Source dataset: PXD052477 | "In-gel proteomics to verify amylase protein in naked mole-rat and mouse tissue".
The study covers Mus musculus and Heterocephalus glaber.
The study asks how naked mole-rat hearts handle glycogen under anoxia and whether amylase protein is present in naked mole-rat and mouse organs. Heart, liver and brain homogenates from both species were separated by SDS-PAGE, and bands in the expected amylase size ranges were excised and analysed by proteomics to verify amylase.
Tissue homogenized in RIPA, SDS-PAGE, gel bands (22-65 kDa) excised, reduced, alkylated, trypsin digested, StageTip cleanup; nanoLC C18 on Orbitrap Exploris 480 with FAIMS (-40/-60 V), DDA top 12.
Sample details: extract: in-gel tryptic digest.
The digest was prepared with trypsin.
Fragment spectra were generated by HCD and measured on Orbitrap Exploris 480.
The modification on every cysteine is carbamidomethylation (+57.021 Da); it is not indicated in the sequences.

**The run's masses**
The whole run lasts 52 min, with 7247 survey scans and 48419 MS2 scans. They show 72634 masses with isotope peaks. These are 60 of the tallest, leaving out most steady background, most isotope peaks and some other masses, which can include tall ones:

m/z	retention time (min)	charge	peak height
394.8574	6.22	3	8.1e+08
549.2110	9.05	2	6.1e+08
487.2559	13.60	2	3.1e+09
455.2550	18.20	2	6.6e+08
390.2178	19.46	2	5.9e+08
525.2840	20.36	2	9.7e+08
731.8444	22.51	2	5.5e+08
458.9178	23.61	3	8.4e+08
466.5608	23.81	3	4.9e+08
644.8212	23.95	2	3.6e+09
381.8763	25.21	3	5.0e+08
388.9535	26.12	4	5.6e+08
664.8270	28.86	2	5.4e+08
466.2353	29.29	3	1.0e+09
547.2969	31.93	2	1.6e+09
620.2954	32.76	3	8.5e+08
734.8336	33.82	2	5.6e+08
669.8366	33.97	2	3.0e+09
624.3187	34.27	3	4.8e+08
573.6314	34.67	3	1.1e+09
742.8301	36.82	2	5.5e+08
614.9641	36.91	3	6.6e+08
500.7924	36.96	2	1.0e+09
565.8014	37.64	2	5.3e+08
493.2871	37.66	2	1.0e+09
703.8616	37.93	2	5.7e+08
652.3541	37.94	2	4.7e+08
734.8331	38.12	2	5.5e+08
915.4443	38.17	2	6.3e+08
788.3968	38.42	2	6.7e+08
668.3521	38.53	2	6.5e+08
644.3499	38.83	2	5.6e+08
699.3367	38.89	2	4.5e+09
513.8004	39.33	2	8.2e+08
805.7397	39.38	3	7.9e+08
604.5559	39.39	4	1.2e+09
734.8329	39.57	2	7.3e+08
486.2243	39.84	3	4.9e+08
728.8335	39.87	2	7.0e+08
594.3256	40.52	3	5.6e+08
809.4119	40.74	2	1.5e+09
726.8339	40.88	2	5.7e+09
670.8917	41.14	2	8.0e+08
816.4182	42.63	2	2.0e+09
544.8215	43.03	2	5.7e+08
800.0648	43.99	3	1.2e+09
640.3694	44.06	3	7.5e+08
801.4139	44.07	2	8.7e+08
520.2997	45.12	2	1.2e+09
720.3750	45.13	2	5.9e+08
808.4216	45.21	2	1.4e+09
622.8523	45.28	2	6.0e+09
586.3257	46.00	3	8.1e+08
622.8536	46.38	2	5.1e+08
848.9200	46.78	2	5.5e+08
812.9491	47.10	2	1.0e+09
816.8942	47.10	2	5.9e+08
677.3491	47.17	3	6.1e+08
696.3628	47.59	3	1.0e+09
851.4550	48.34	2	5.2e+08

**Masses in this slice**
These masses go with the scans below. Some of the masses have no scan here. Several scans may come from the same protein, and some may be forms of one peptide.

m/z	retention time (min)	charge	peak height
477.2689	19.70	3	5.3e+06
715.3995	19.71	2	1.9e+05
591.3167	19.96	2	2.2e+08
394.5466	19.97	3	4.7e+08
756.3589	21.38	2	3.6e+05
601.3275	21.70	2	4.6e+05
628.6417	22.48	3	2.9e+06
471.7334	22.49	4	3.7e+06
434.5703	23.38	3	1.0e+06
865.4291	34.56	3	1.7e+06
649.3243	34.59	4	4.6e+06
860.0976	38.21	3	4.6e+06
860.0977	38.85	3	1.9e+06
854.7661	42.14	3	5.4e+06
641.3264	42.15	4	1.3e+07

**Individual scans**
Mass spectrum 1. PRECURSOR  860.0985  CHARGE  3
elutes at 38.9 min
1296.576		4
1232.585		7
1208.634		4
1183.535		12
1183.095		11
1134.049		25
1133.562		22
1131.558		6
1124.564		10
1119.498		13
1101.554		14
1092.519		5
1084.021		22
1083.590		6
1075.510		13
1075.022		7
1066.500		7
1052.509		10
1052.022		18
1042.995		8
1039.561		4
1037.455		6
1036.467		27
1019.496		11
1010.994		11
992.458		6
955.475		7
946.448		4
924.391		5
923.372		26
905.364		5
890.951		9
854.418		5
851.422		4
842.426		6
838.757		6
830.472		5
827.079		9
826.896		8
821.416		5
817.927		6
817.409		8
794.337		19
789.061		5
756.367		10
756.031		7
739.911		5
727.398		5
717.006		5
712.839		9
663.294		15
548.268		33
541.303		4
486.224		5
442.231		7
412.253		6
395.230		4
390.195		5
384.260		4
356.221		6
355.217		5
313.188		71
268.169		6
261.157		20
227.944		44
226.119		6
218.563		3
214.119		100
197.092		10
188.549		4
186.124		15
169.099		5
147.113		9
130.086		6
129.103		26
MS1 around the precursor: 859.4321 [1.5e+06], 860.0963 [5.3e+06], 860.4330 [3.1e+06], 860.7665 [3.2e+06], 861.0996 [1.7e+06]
What each peak is: 129.10 is y1-H2O, 130.09 is y1-NH3, 147.11 is y1, 186.12 is a2, 197.09 is b2-NH3, 214.12 is b2, 261.16 is y2, 313.19 is b3, 384.26 is a4, 390.20 is y3, 395.23 is b4-NH3, 412.25 is b4, 442.23 is internal NVVE, 541.30 is b5, 548.27 is y5, 663.29 is y6, 712.84 is y12(2+), 756.03 is y19(3+), 756.37 is y19(3+) iso1, 789.06 is y20(3+), 794.34 is y7, 826.90 is y14(2+), 827.08 is y21(3+), 854.42 is parent-NH3(3+), 890.95 is y15(2+), 905.36 is y8-H2O, 923.37 is y8, 946.45 is y16-H2O(2+), 955.48 is y16(2+), 1010.99 is y17-NH3(2+), 1019.50 is y17(2+), 1036.47 is y9, 1039.56 is b9, 1052.02 is y18-CH4SO(2+), 1075.02 is y18-H2O(2+), 1075.51 is y18-NH3(2+), 1084.02 is y18(2+), 1101.55 is y19-CH4SO(2+), 1119.50 is y10-CH4SO, 1124.56 is y19-H2O(2+), 1133.56 is y19(2+), 1183.10 is y20(2+), 1232.59 is y11-CH4SO, 1296.58 is y11
Putative peptide: VNVVEQEKIDKLM[Oxidation]IEMDGTENK - high

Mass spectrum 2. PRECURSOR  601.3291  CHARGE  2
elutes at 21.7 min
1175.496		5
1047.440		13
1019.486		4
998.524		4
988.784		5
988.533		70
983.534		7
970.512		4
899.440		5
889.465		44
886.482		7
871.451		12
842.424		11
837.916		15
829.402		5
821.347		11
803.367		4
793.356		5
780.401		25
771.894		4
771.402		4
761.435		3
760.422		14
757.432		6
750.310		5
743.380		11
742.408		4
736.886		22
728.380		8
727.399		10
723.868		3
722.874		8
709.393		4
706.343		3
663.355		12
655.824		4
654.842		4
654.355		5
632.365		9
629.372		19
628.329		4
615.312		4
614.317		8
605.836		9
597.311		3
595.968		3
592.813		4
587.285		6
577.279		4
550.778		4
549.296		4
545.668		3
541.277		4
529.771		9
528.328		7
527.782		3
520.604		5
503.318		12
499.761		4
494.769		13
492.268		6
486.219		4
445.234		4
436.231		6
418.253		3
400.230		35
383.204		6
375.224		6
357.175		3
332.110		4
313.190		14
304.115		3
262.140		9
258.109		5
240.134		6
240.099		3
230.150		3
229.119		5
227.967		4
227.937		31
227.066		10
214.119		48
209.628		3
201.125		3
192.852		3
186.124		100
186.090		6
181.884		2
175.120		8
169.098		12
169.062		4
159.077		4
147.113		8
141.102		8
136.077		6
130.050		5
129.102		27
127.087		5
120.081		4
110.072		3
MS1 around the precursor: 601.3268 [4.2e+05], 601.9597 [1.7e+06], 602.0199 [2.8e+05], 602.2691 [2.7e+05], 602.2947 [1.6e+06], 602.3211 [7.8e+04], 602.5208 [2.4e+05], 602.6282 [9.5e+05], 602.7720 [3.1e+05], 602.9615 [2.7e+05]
What each peak is: 129.10 is y1-H2O, 147.11 is y1, 186.12 is a2, 201.13 is internal VE-CO, 214.12 is b2, 229.12 is internal VE, 240.10 is internal EQ-H2O, 258.11 is internal EQ, 262.14 is y2, 313.19 is b3, 357.18 is internal VEQ, 375.22 is y3, 436.23 is y7-H2O(2+), 445.23 is y7(2+), 486.22 is internal VEQE, 494.77 is y8(2+), 503.32 is y4, 592.81 is parent-NH3(2+), 632.37 is y5, 742.41 is y6-H2O, 760.42 is y6, 871.45 is y7-H2O, 889.47 is y7, 970.51 is y8-H2O, 988.53 is y8
Putative peptide: NVVEQEKIDK - fairly high

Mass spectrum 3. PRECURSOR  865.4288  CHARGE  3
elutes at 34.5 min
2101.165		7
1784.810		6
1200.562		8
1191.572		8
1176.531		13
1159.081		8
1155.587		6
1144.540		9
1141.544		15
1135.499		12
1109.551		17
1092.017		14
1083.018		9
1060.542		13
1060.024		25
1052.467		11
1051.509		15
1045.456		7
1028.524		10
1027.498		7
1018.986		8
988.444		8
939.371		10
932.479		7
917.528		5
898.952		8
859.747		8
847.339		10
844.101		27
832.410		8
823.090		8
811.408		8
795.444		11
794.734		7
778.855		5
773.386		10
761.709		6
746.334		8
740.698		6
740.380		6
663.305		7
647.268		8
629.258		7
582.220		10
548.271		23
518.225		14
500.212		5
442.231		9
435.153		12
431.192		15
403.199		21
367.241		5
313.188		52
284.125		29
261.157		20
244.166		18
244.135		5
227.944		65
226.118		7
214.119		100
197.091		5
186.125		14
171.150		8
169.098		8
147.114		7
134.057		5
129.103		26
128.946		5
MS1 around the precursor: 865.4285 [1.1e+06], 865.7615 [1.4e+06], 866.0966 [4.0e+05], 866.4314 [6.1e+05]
Against scan 1, this peptide measures about 15.99 Da heavier. Shared peaks include that scan's b2, b3, y1, y2, y5 and y6. Moved by the same mass, divided by the ion's charge: scan 1's y8 to 939.37, y9 to 1052.47, y15(2+) to 898.95, y17(2+) to 1027.50, y18(2+) to 1092.02.
What each peak is: 129.10 is y1-H2O, 147.11 is y1, 186.13 is a2, 197.09 is b2-NH3, 214.12 is b2, 261.16 is y2, 313.19 is b3, 442.23 is internal NVVE, 518.23 is y9-NH3(2+), 548.27 is y5, 663.31 is y6, 746.33 is y7-CH4SO, 832.41 is y21(3+), 844.10 is parent-CH4SO(3+), 859.75 is parent-NH3(3+), 898.95 is y15(2+), 939.37 is y8, 1018.99 is y17-NH3(2+), 1027.50 is y17(2+), 1052.47 is y9, 1060.02 is y18-CH4SO(2+), 1083.02 is y18-H2O(2+), 1092.02 is y18(2+), 1109.55 is y19-CH4SO(2+), 1135.50 is y10-CH4SO, 1141.54 is y19(2+)
Putative peptide: VNVVEQEKIDKLM[Oxidation]IEM[Oxidation]DGTENK - high

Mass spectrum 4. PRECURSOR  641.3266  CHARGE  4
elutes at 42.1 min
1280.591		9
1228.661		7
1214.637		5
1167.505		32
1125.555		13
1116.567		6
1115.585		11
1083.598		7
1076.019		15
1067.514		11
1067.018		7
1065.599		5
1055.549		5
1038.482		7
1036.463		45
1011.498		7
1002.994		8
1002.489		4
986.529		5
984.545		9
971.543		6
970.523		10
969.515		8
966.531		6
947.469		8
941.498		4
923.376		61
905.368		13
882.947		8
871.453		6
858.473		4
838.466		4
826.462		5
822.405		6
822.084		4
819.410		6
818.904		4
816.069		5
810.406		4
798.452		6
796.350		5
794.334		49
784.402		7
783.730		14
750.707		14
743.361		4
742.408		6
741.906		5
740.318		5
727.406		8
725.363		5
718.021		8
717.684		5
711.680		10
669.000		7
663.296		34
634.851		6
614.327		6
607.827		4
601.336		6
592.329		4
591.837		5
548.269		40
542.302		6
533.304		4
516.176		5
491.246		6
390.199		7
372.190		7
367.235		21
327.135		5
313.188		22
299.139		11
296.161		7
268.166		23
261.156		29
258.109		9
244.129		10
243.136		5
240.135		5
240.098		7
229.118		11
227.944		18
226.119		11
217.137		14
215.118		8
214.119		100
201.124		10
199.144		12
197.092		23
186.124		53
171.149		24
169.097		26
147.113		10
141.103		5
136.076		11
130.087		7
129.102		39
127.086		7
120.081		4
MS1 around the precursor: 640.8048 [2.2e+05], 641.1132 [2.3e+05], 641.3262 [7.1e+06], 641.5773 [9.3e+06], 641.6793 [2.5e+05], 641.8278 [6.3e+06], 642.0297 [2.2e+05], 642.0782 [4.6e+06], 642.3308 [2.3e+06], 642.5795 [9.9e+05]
Relative to scan 1, this peptide measures about 16.00 Da lighter. Recurring here: that scan's y1, y2, y3, y5, y6, y7, y8 and y9. Moved by the same mass, divided by the ion's charge: that scan's y11 to 1280.59, y14(2+) to 818.90, y15(2+) to 882.95, y16(2+) to 947.47, y17(2+) to 1011.50.
What each peak is: 129.10 is y1-H2O, 130.09 is y1-NH3, 147.11 is y1, 171.15 is internal VV-CO, 186.12 is a2, 197.09 is b2-NH3, 199.14 is internal VV, 201.12 is internal VE-CO, 214.12 is b2, 229.12 is internal VE, 240.10 is internal EQ-H2O, 243.14 is internal IE, 244.13 is y2-NH3, 258.11 is internal EQ, 261.16 is y2, 296.16 is b3-NH3, 313.19 is b3, 372.19 is y3-H2O, 390.20 is y3, 491.25 is y4, 548.27 is y5, 663.30 is y6, 717.68 is y18(3+), 718.02 is y18(3+) iso1, 750.71 is y19(3+), 783.73 is y20(3+), 794.33 is y7, 818.90 is y14(2+), 819.41 is y14(2+) iso1, 882.95 is y15(2+), 905.37 is y8-H2O, 923.38 is y8, 941.50 is b16-H2O(2+), 947.47 is y16(2+), 1002.49 is y17-H2O(2+), 1002.99 is y17-NH3(2+), 1011.50 is y17(2+), 1036.46 is y9, 1067.02 is y18-H2O(2+), 1067.51 is y18-NH3(2+), 1076.02 is y18(2+), 1125.56 is y19(2+), 1167.51 is y10, 1280.59 is y11
Putative peptide: VNVVEQEKIDKLMIEMDGTENK - high

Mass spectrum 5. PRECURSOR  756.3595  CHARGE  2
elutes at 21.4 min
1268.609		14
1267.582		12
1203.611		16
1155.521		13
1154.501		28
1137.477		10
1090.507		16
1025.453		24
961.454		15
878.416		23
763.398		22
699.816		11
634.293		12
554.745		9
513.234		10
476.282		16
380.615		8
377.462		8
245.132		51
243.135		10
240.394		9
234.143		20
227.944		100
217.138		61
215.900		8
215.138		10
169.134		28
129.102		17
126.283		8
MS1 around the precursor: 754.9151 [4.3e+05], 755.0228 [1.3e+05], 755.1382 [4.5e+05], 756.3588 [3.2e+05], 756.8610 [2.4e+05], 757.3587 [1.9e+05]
What each peak is: 129.10 is y1-H2O, 215.14 is internal IE-CO, 217.14 is a2, 234.14 is y2, 243.14 is internal IE, 245.13 is b2, 476.28 is y4, 513.23 is y9(2+), 634.29 is b5, 699.82 is y12(2+), 763.40 is y7, 878.42 is y8, 961.45 is y9-CH4SO, 1025.45 is y9, 1090.51 is y10-CH4SO, 1137.48 is y10-NH3, 1154.50 is y10, 1267.58 is y11
Putative peptide: LMIEM[Oxidation]DGTENKSK - high

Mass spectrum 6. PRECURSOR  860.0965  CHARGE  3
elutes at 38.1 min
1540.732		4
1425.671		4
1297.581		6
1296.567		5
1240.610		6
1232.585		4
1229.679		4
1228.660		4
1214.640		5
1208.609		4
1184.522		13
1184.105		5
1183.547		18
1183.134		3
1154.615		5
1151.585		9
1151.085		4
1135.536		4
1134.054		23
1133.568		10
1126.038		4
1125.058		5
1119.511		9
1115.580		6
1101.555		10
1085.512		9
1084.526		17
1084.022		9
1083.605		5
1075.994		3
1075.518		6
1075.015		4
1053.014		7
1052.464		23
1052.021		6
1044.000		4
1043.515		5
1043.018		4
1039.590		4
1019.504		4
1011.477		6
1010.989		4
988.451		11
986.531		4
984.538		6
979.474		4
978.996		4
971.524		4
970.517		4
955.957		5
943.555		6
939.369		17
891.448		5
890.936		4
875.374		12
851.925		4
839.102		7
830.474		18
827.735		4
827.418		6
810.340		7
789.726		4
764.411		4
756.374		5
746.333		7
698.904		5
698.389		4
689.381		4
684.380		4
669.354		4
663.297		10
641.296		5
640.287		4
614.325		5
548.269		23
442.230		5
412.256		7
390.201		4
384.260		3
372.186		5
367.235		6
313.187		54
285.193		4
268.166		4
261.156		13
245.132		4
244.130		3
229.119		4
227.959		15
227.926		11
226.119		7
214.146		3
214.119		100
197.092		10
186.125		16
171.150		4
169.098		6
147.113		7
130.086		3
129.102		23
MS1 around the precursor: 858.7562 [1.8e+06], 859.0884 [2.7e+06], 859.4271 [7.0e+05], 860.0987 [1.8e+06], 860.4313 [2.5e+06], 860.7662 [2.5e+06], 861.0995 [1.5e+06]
The same precursor as scan 1. A modification may sit on another residue here, which would move the fragments between the two sites. The peaks in common include that scan's y3, y5, y6, y11, y15(2+), y17(2+), y18(2+) and y19(2+).
What each peak is: 129.10 is y1-H2O, 130.09 is y1-NH3, 147.11 is y1, 186.13 is a2, 197.09 is b2-NH3, 214.12 is b2, 229.12 is internal VE, 244.13 is y2-NH3, 245.13 is internal LM, 261.16 is y2, 285.19 is a3, 313.19 is b3, 372.19 is y3-H2O, 384.26 is a4, 390.20 is y3, 412.26 is b4, 442.23 is internal NVVE, 548.27 is y5, 640.29 is y11-NH3(2+), 663.30 is y6, 669.35 is b6, 689.38 is b12-H2O(2+), 698.39 is b12(2+), 746.33 is y7-CH4SO, 810.34 is y7, 875.37 is y8-CH4SO, 890.94 is y15(2+), 939.37 is y8, 1010.99 is y17-NH3(2+), 1019.50 is y17(2+), 1039.59 is b9, 1052.02 is y18-CH4SO(2+), 1052.46 is y9, 1075.02 is y18-H2O(2+), 1075.52 is y18-NH3(2+), 1084.02 is y18(2+), 1084.53 is y18(2+) iso1, 1101.56 is y19-CH4SO(2+), 1125.06 is y19-NH3(2+), 1133.57 is y19(2+), 1154.62 is b10, 1232.59 is y11-CH4SO, 1296.57 is y11, 1297.58 is y11 iso1
Putative peptide: VNVVEQEKIDKLMIEM[Oxidation]DGTENK - high

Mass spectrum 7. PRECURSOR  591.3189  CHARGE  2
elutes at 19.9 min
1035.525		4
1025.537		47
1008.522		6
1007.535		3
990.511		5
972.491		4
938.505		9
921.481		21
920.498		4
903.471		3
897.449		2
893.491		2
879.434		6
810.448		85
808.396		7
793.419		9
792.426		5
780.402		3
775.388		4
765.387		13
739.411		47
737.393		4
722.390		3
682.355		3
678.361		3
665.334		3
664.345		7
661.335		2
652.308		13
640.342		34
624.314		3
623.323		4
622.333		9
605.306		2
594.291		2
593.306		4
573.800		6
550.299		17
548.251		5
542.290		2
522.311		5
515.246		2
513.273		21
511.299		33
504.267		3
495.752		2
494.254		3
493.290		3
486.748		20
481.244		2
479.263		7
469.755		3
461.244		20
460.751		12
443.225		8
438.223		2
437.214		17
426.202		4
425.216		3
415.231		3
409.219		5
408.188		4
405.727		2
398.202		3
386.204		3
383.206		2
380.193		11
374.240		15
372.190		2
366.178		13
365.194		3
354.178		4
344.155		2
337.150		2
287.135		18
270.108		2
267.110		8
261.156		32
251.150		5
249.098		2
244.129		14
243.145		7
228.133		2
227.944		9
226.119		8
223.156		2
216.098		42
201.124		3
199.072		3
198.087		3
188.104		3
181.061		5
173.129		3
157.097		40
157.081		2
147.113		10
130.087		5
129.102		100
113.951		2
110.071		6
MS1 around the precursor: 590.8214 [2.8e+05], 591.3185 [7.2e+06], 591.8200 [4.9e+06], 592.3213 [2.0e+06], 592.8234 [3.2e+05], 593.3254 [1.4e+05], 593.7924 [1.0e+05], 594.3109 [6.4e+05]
What each peak is: 110.07 is imm H, 129.10 is a2, 130.09 is y1-NH3, 147.11 is y1, 157.10 is b2, 188.10 is internal SQ-CO, 198.09 is internal SQ-H2O, 216.10 is internal SQ, 223.16 is internal HI-CO, 226.12 is b3-H2O, 228.13 is internal IN, 243.15 is y2-H2O, 244.13 is b3, 249.10 is internal EH-H2O, 251.15 is internal HI, 261.16 is y2, 267.11 is internal EH, 287.14 is internal SQA, 354.18 is b4-H2O, 365.19 is internal HIN, 366.18 is internal VEH, 372.19 is b4, 374.24 is y3, 380.19 is internal EHI, 386.20 is internal VSQA, 405.73 is y7(2+), 415.23 is a5, 425.22 is b5-H2O, 426.20 is b5-NH3, 437.21 is internal AVEH, 443.23 is b5, 460.75 is y8-H2O(2+), 461.24 is b9(2+), 469.76 is y8(2+), 479.26 is internal VEHI, 493.29 is y4-H2O, 504.27 is y9-H2O(2+), 511.30 is y4, 513.27 is y9(2+), 542.29 is b6, 622.33 is y5-H2O, 640.34 is y5, 722.39 is y6-NH3, 739.41 is y6, 780.40 is a8, 793.42 is y7-NH3, 808.40 is b8, 810.45 is y7, 893.49 is a9, 903.47 is b9-H2O, 920.50 is y8-H2O, 921.48 is b9, 938.51 is y8, 1007.54 is y9-H2O, 1025.54 is y9, 1035.53 is b10
Putative peptide: GVSQAVEHINK - high

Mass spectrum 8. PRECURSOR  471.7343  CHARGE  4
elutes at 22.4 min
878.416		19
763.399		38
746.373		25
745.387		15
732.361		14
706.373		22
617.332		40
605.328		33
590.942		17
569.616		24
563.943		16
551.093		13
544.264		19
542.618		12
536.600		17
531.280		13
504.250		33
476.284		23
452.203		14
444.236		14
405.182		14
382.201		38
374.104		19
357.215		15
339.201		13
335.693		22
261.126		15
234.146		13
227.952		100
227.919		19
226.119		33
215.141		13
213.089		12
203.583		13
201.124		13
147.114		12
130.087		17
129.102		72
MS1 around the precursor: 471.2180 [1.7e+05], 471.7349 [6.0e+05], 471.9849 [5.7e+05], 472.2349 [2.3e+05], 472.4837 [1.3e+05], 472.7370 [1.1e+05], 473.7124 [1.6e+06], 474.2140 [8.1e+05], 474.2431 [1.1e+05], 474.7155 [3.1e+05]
Relative to scan 5, this peptide measures about 372.20 Da heavier. Recurring here: scan 5's y2, y4, y7 and y8. Moved by the same mass: scan 5's b2 to 617.33 (b5 here).
What each peak is: 129.10 is y1-H2O, 130.09 is y1-NH3, 147.11 is y1, 201.12 is a2, 234.15 is y2, 261.13 is internal LM[Oxidation], 339.20 is b3-H2O, 357.22 is b3, 382.20 is y7(2+), 476.28 is y4, 504.25 is internal DKLM[Oxidation], 590.94 is y15(3+), 605.33 is y5, 617.33 is b5, 706.37 is y6, 745.39 is y7-H2O, 746.37 is y7-NH3, 763.40 is y7, 878.42 is y8
Putative peptide: IDKLM[Oxidation]IEM[Oxidation]DGTENKSK - high

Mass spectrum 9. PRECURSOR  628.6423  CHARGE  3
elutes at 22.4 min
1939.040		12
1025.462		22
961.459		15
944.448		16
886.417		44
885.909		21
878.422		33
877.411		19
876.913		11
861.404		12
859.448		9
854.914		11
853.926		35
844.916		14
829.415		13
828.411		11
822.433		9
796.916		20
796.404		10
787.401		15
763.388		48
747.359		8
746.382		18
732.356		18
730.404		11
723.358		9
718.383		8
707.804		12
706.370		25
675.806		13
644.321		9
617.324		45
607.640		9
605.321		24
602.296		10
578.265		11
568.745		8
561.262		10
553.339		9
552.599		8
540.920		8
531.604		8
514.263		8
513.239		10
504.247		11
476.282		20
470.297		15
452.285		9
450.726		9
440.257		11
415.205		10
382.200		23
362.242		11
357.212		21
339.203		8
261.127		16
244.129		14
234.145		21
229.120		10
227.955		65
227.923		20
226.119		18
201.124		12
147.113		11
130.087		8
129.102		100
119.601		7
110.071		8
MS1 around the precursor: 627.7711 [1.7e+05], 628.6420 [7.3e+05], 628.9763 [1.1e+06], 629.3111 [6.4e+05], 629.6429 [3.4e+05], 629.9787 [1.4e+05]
The same neutral mass as scan 8, at another charge and at about the same time. Recurring here: that scan's y1, y2, y4, y5, y6, y7, y7(2+) and y8.
What each peak is: 129.10 is y1-H2O, 130.09 is y1-NH3, 147.11 is y1, 201.12 is a2, 229.12 is b2, 234.15 is y2, 244.13 is internal DK, 261.13 is internal LM[Oxidation], 339.20 is b3-H2O, 357.21 is b3, 362.24 is y3, 382.20 is y7(2+), 452.29 is b4-H2O, 470.30 is b4, 476.28 is y4, 504.25 is internal DKLM[Oxidation], 513.24 is y9(2+), 561.26 is b9(2+), 568.75 is y10-H2O(2+), 605.32 is y5, 617.32 is b5, 706.37 is y6, 707.80 is y12(2+), 730.40 is b6, 746.38 is y7-NH3, 763.39 is y7, 796.40 is y14-CH4SO(2+), 828.41 is y14(2+), 859.45 is b7, 861.40 is y8-NH3, 876.91 is y15-H2O(2+), 877.41 is y15-NH3(2+), 878.42 is y8, 885.91 is y15(2+), 886.42 is y15(2+) iso1, 961.46 is y9-CH4SO, 1025.46 is y9
Putative peptide: IDKLM[Oxidation]IEM[Oxidation]DGTENKSK - high

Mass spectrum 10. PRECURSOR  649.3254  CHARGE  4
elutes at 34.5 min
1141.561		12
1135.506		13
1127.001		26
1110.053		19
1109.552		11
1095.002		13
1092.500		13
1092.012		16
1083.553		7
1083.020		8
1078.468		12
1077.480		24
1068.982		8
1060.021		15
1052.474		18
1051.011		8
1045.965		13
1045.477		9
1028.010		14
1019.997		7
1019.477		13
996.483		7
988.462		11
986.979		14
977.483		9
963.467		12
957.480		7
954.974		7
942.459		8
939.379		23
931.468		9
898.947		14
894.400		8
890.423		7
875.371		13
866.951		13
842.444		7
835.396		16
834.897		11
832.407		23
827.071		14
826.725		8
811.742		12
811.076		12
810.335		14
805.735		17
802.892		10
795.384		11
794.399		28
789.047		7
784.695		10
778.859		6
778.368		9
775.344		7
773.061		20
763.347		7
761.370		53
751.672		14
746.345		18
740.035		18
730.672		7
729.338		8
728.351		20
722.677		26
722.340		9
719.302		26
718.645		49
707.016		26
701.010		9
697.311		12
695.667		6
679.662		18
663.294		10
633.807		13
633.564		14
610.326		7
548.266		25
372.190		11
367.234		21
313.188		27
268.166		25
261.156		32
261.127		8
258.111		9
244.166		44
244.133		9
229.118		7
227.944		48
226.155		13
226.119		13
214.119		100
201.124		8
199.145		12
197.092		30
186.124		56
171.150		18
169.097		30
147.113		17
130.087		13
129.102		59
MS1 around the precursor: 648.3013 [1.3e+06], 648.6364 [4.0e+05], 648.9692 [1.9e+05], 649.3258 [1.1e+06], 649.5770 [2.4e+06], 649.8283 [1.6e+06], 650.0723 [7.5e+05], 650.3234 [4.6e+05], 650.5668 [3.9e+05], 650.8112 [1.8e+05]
Same neutral mass as scan 3, in a different charge state and at about the same time. Shared peaks include that scan's y5, y6, y8, y9, y15(2+), y18(2+), y19(2+) and y21(3+).
What each peak is: 129.10 is y1-H2O, 130.09 is y1-NH3, 147.11 is y1, 186.12 is a2, 197.09 is b2-NH3, 214.12 is b2, 244.13 is y2-NH3, 261.16 is y2, 313.19 is b3, 372.19 is y3-H2O, 548.27 is y5, 663.29 is y6, 728.35 is y18(3+), 761.37 is y19(3+), 778.37 is y13(2+), 794.40 is y20(3+), 810.34 is y7, 832.41 is y21(3+), 834.90 is y14(2+), 835.40 is y14(2+) iso1, 866.95 is y15-CH4SO(2+), 890.42 is y15-NH3(2+), 898.95 is y15(2+), 931.47 is y16-CH4SO(2+), 939.38 is y8, 957.48 is b16-H2O(2+), 963.47 is y16(2+), 988.46 is y9-CH4SO, 1052.47 is y9, 1060.02 is y18-CH4SO(2+), 1083.02 is y18-H2O(2+), 1092.01 is y18(2+), 1109.55 is y19-CH4SO(2+), 1110.05 is y19-CH4SO(2+) iso1, 1135.51 is y10-CH4SO, 1141.56 is y19(2+)
Putative peptide: VNVVEQEKIDKLM[Oxidation]IEM[Oxidation]DGTENK - high

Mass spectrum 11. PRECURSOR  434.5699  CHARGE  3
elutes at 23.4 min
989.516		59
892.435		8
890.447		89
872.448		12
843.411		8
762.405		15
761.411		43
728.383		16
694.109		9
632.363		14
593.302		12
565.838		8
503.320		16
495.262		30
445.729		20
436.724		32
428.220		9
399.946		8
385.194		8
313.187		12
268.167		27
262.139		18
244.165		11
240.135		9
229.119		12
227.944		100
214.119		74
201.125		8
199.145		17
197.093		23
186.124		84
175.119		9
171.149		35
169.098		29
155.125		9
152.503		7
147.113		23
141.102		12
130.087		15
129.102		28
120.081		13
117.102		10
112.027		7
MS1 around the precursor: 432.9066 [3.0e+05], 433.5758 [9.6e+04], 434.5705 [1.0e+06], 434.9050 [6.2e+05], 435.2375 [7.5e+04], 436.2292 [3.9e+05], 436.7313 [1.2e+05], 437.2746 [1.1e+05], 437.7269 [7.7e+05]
Relative to scan 2, the neutral mass is about 100.04 Da heavier. Shared peaks include that scan's y1, y2, y4 and y5. Shifted by that mass, divided by the ion's charge: that scan's y7 to 989.52 (y8 here), y7(2+) to 495.26 (y8(2+) here).
What each peak is: 129.10 is y1-H2O, 130.09 is y1-NH3, 147.11 is y1, 171.15 is internal VV-CO, 186.12 is a2, 197.09 is b2-NH3, 199.15 is internal VV, 201.13 is internal VE-CO, 214.12 is b2, 229.12 is internal VE, 262.14 is y2, 313.19 is b3, 436.72 is y7-H2O(2+), 445.73 is y7(2+), 495.26 is y8(2+), 503.32 is y4, 593.30 is y10-NH3(2+), 632.36 is y5, 761.41 is y6, 890.45 is y7, 989.52 is y8
Putative peptide: VNVVEQ[Deamidated]EKIDK - high

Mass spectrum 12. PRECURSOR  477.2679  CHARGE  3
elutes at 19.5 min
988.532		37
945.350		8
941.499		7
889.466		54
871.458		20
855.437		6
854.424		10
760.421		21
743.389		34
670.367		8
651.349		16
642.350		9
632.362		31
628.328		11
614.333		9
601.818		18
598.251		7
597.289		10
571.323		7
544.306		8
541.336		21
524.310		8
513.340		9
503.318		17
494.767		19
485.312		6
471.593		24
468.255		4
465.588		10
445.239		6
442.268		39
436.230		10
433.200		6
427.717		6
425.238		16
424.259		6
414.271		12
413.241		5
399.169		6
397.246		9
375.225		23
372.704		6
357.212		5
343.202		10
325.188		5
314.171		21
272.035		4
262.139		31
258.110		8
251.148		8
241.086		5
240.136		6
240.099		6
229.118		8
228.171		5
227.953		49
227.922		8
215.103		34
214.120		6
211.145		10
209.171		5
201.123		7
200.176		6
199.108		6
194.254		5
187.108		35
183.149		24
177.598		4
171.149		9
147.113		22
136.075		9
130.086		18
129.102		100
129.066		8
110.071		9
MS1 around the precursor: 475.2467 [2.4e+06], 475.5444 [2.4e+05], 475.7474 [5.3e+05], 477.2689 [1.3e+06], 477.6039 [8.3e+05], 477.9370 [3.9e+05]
Compared with scan 11, this peptide measures about 128.09 Da heavier. Recurring here: scan 11's y1, y2, y4 and y5.
What each peak is: 129.10 is y1-H2O, 130.09 is y1-NH3, 147.11 is y1, 187.11 is internal VN[Deamidated]-CO, 200.18 is a2, 201.12 is internal VE-CO, 211.15 is b2-NH3, 215.10 is internal VN[Deamidated], 228.17 is b2, 229.12 is internal VE, 240.10 is internal EQ-H2O, 258.11 is internal EQ, 262.14 is y2, 314.17 is internal VN[Deamidated]V, 325.19 is b3-H2O, 343.20 is b3, 357.21 is y3-H2O, 375.23 is y3, 413.24 is internal VN[Deamidated]VV, 414.27 is a4, 424.26 is b4-H2O, 425.24 is b4-NH3, 436.23 is y7-H2O(2+), 442.27 is b4, 445.24 is y7(2+), 471.59 is parent-NH3(3+), 485.31 is y4-H2O, 494.77 is y8(2+), 503.32 is y4, 513.34 is a5, 524.31 is b5-NH3, 541.34 is b5, 544.31 is y9(2+), 601.82 is y10(2+), 632.36 is y5, 642.35 is b11(2+), 651.35 is y11(2+), 743.39 is y6-NH3, 760.42 is y6, 871.46 is y7-H2O, 889.47 is y7, 988.53 is y8
Putative peptide: KVN[Deamidated]VVEQEKIDK - high

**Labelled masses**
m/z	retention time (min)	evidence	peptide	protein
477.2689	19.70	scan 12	KVN[Deamidated]VVEQEKIDK	Eno1
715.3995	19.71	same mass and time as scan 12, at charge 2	KVN[Deamidated]VVEQEKIDK	Eno1
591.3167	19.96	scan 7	GVSQAVEHINK	Eno1
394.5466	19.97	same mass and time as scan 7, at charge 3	GVSQAVEHINK	Eno1
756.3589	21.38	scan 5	LMIEM[Oxidation]DGTENKSK	Eno1
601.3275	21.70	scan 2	NVVEQEKIDK	Eno1
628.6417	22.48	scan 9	IDKLM[Oxidation]IEM[Oxidation]DGTENKSK	Eno1
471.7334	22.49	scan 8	IDKLM[Oxidation]IEM[Oxidation]DGTENKSK	Eno1
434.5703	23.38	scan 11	VNVVEQ[Deamidated]EKIDK	Eno1
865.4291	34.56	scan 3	VNVVEQEKIDKLM[Oxidation]IEM[Oxidation]DGTENK	Eno1
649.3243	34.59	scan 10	VNVVEQEKIDKLM[Oxidation]IEM[Oxidation]DGTENK	Eno1
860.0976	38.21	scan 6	VNVVEQEKIDKLMIEM[Oxidation]DGTENK	Eno1
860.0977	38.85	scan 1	VNVVEQEKIDKLM[Oxidation]IEMDGTENK	Eno1
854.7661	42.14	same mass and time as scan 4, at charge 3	VNVVEQEKIDKLMIEMDGTENK	Eno1
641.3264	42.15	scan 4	VNVVEQEKIDKLMIEMDGTENK	Eno1

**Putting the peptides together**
- Scans 1, 2, 3, 4, 5, 6, 7, 8, 9, 10, 11 and 12: 7 peptides of Alpha-enolase (Eno1, P17182, Mus musculus). These scans cover residues 61-71 and 81-105 of its 434 residues.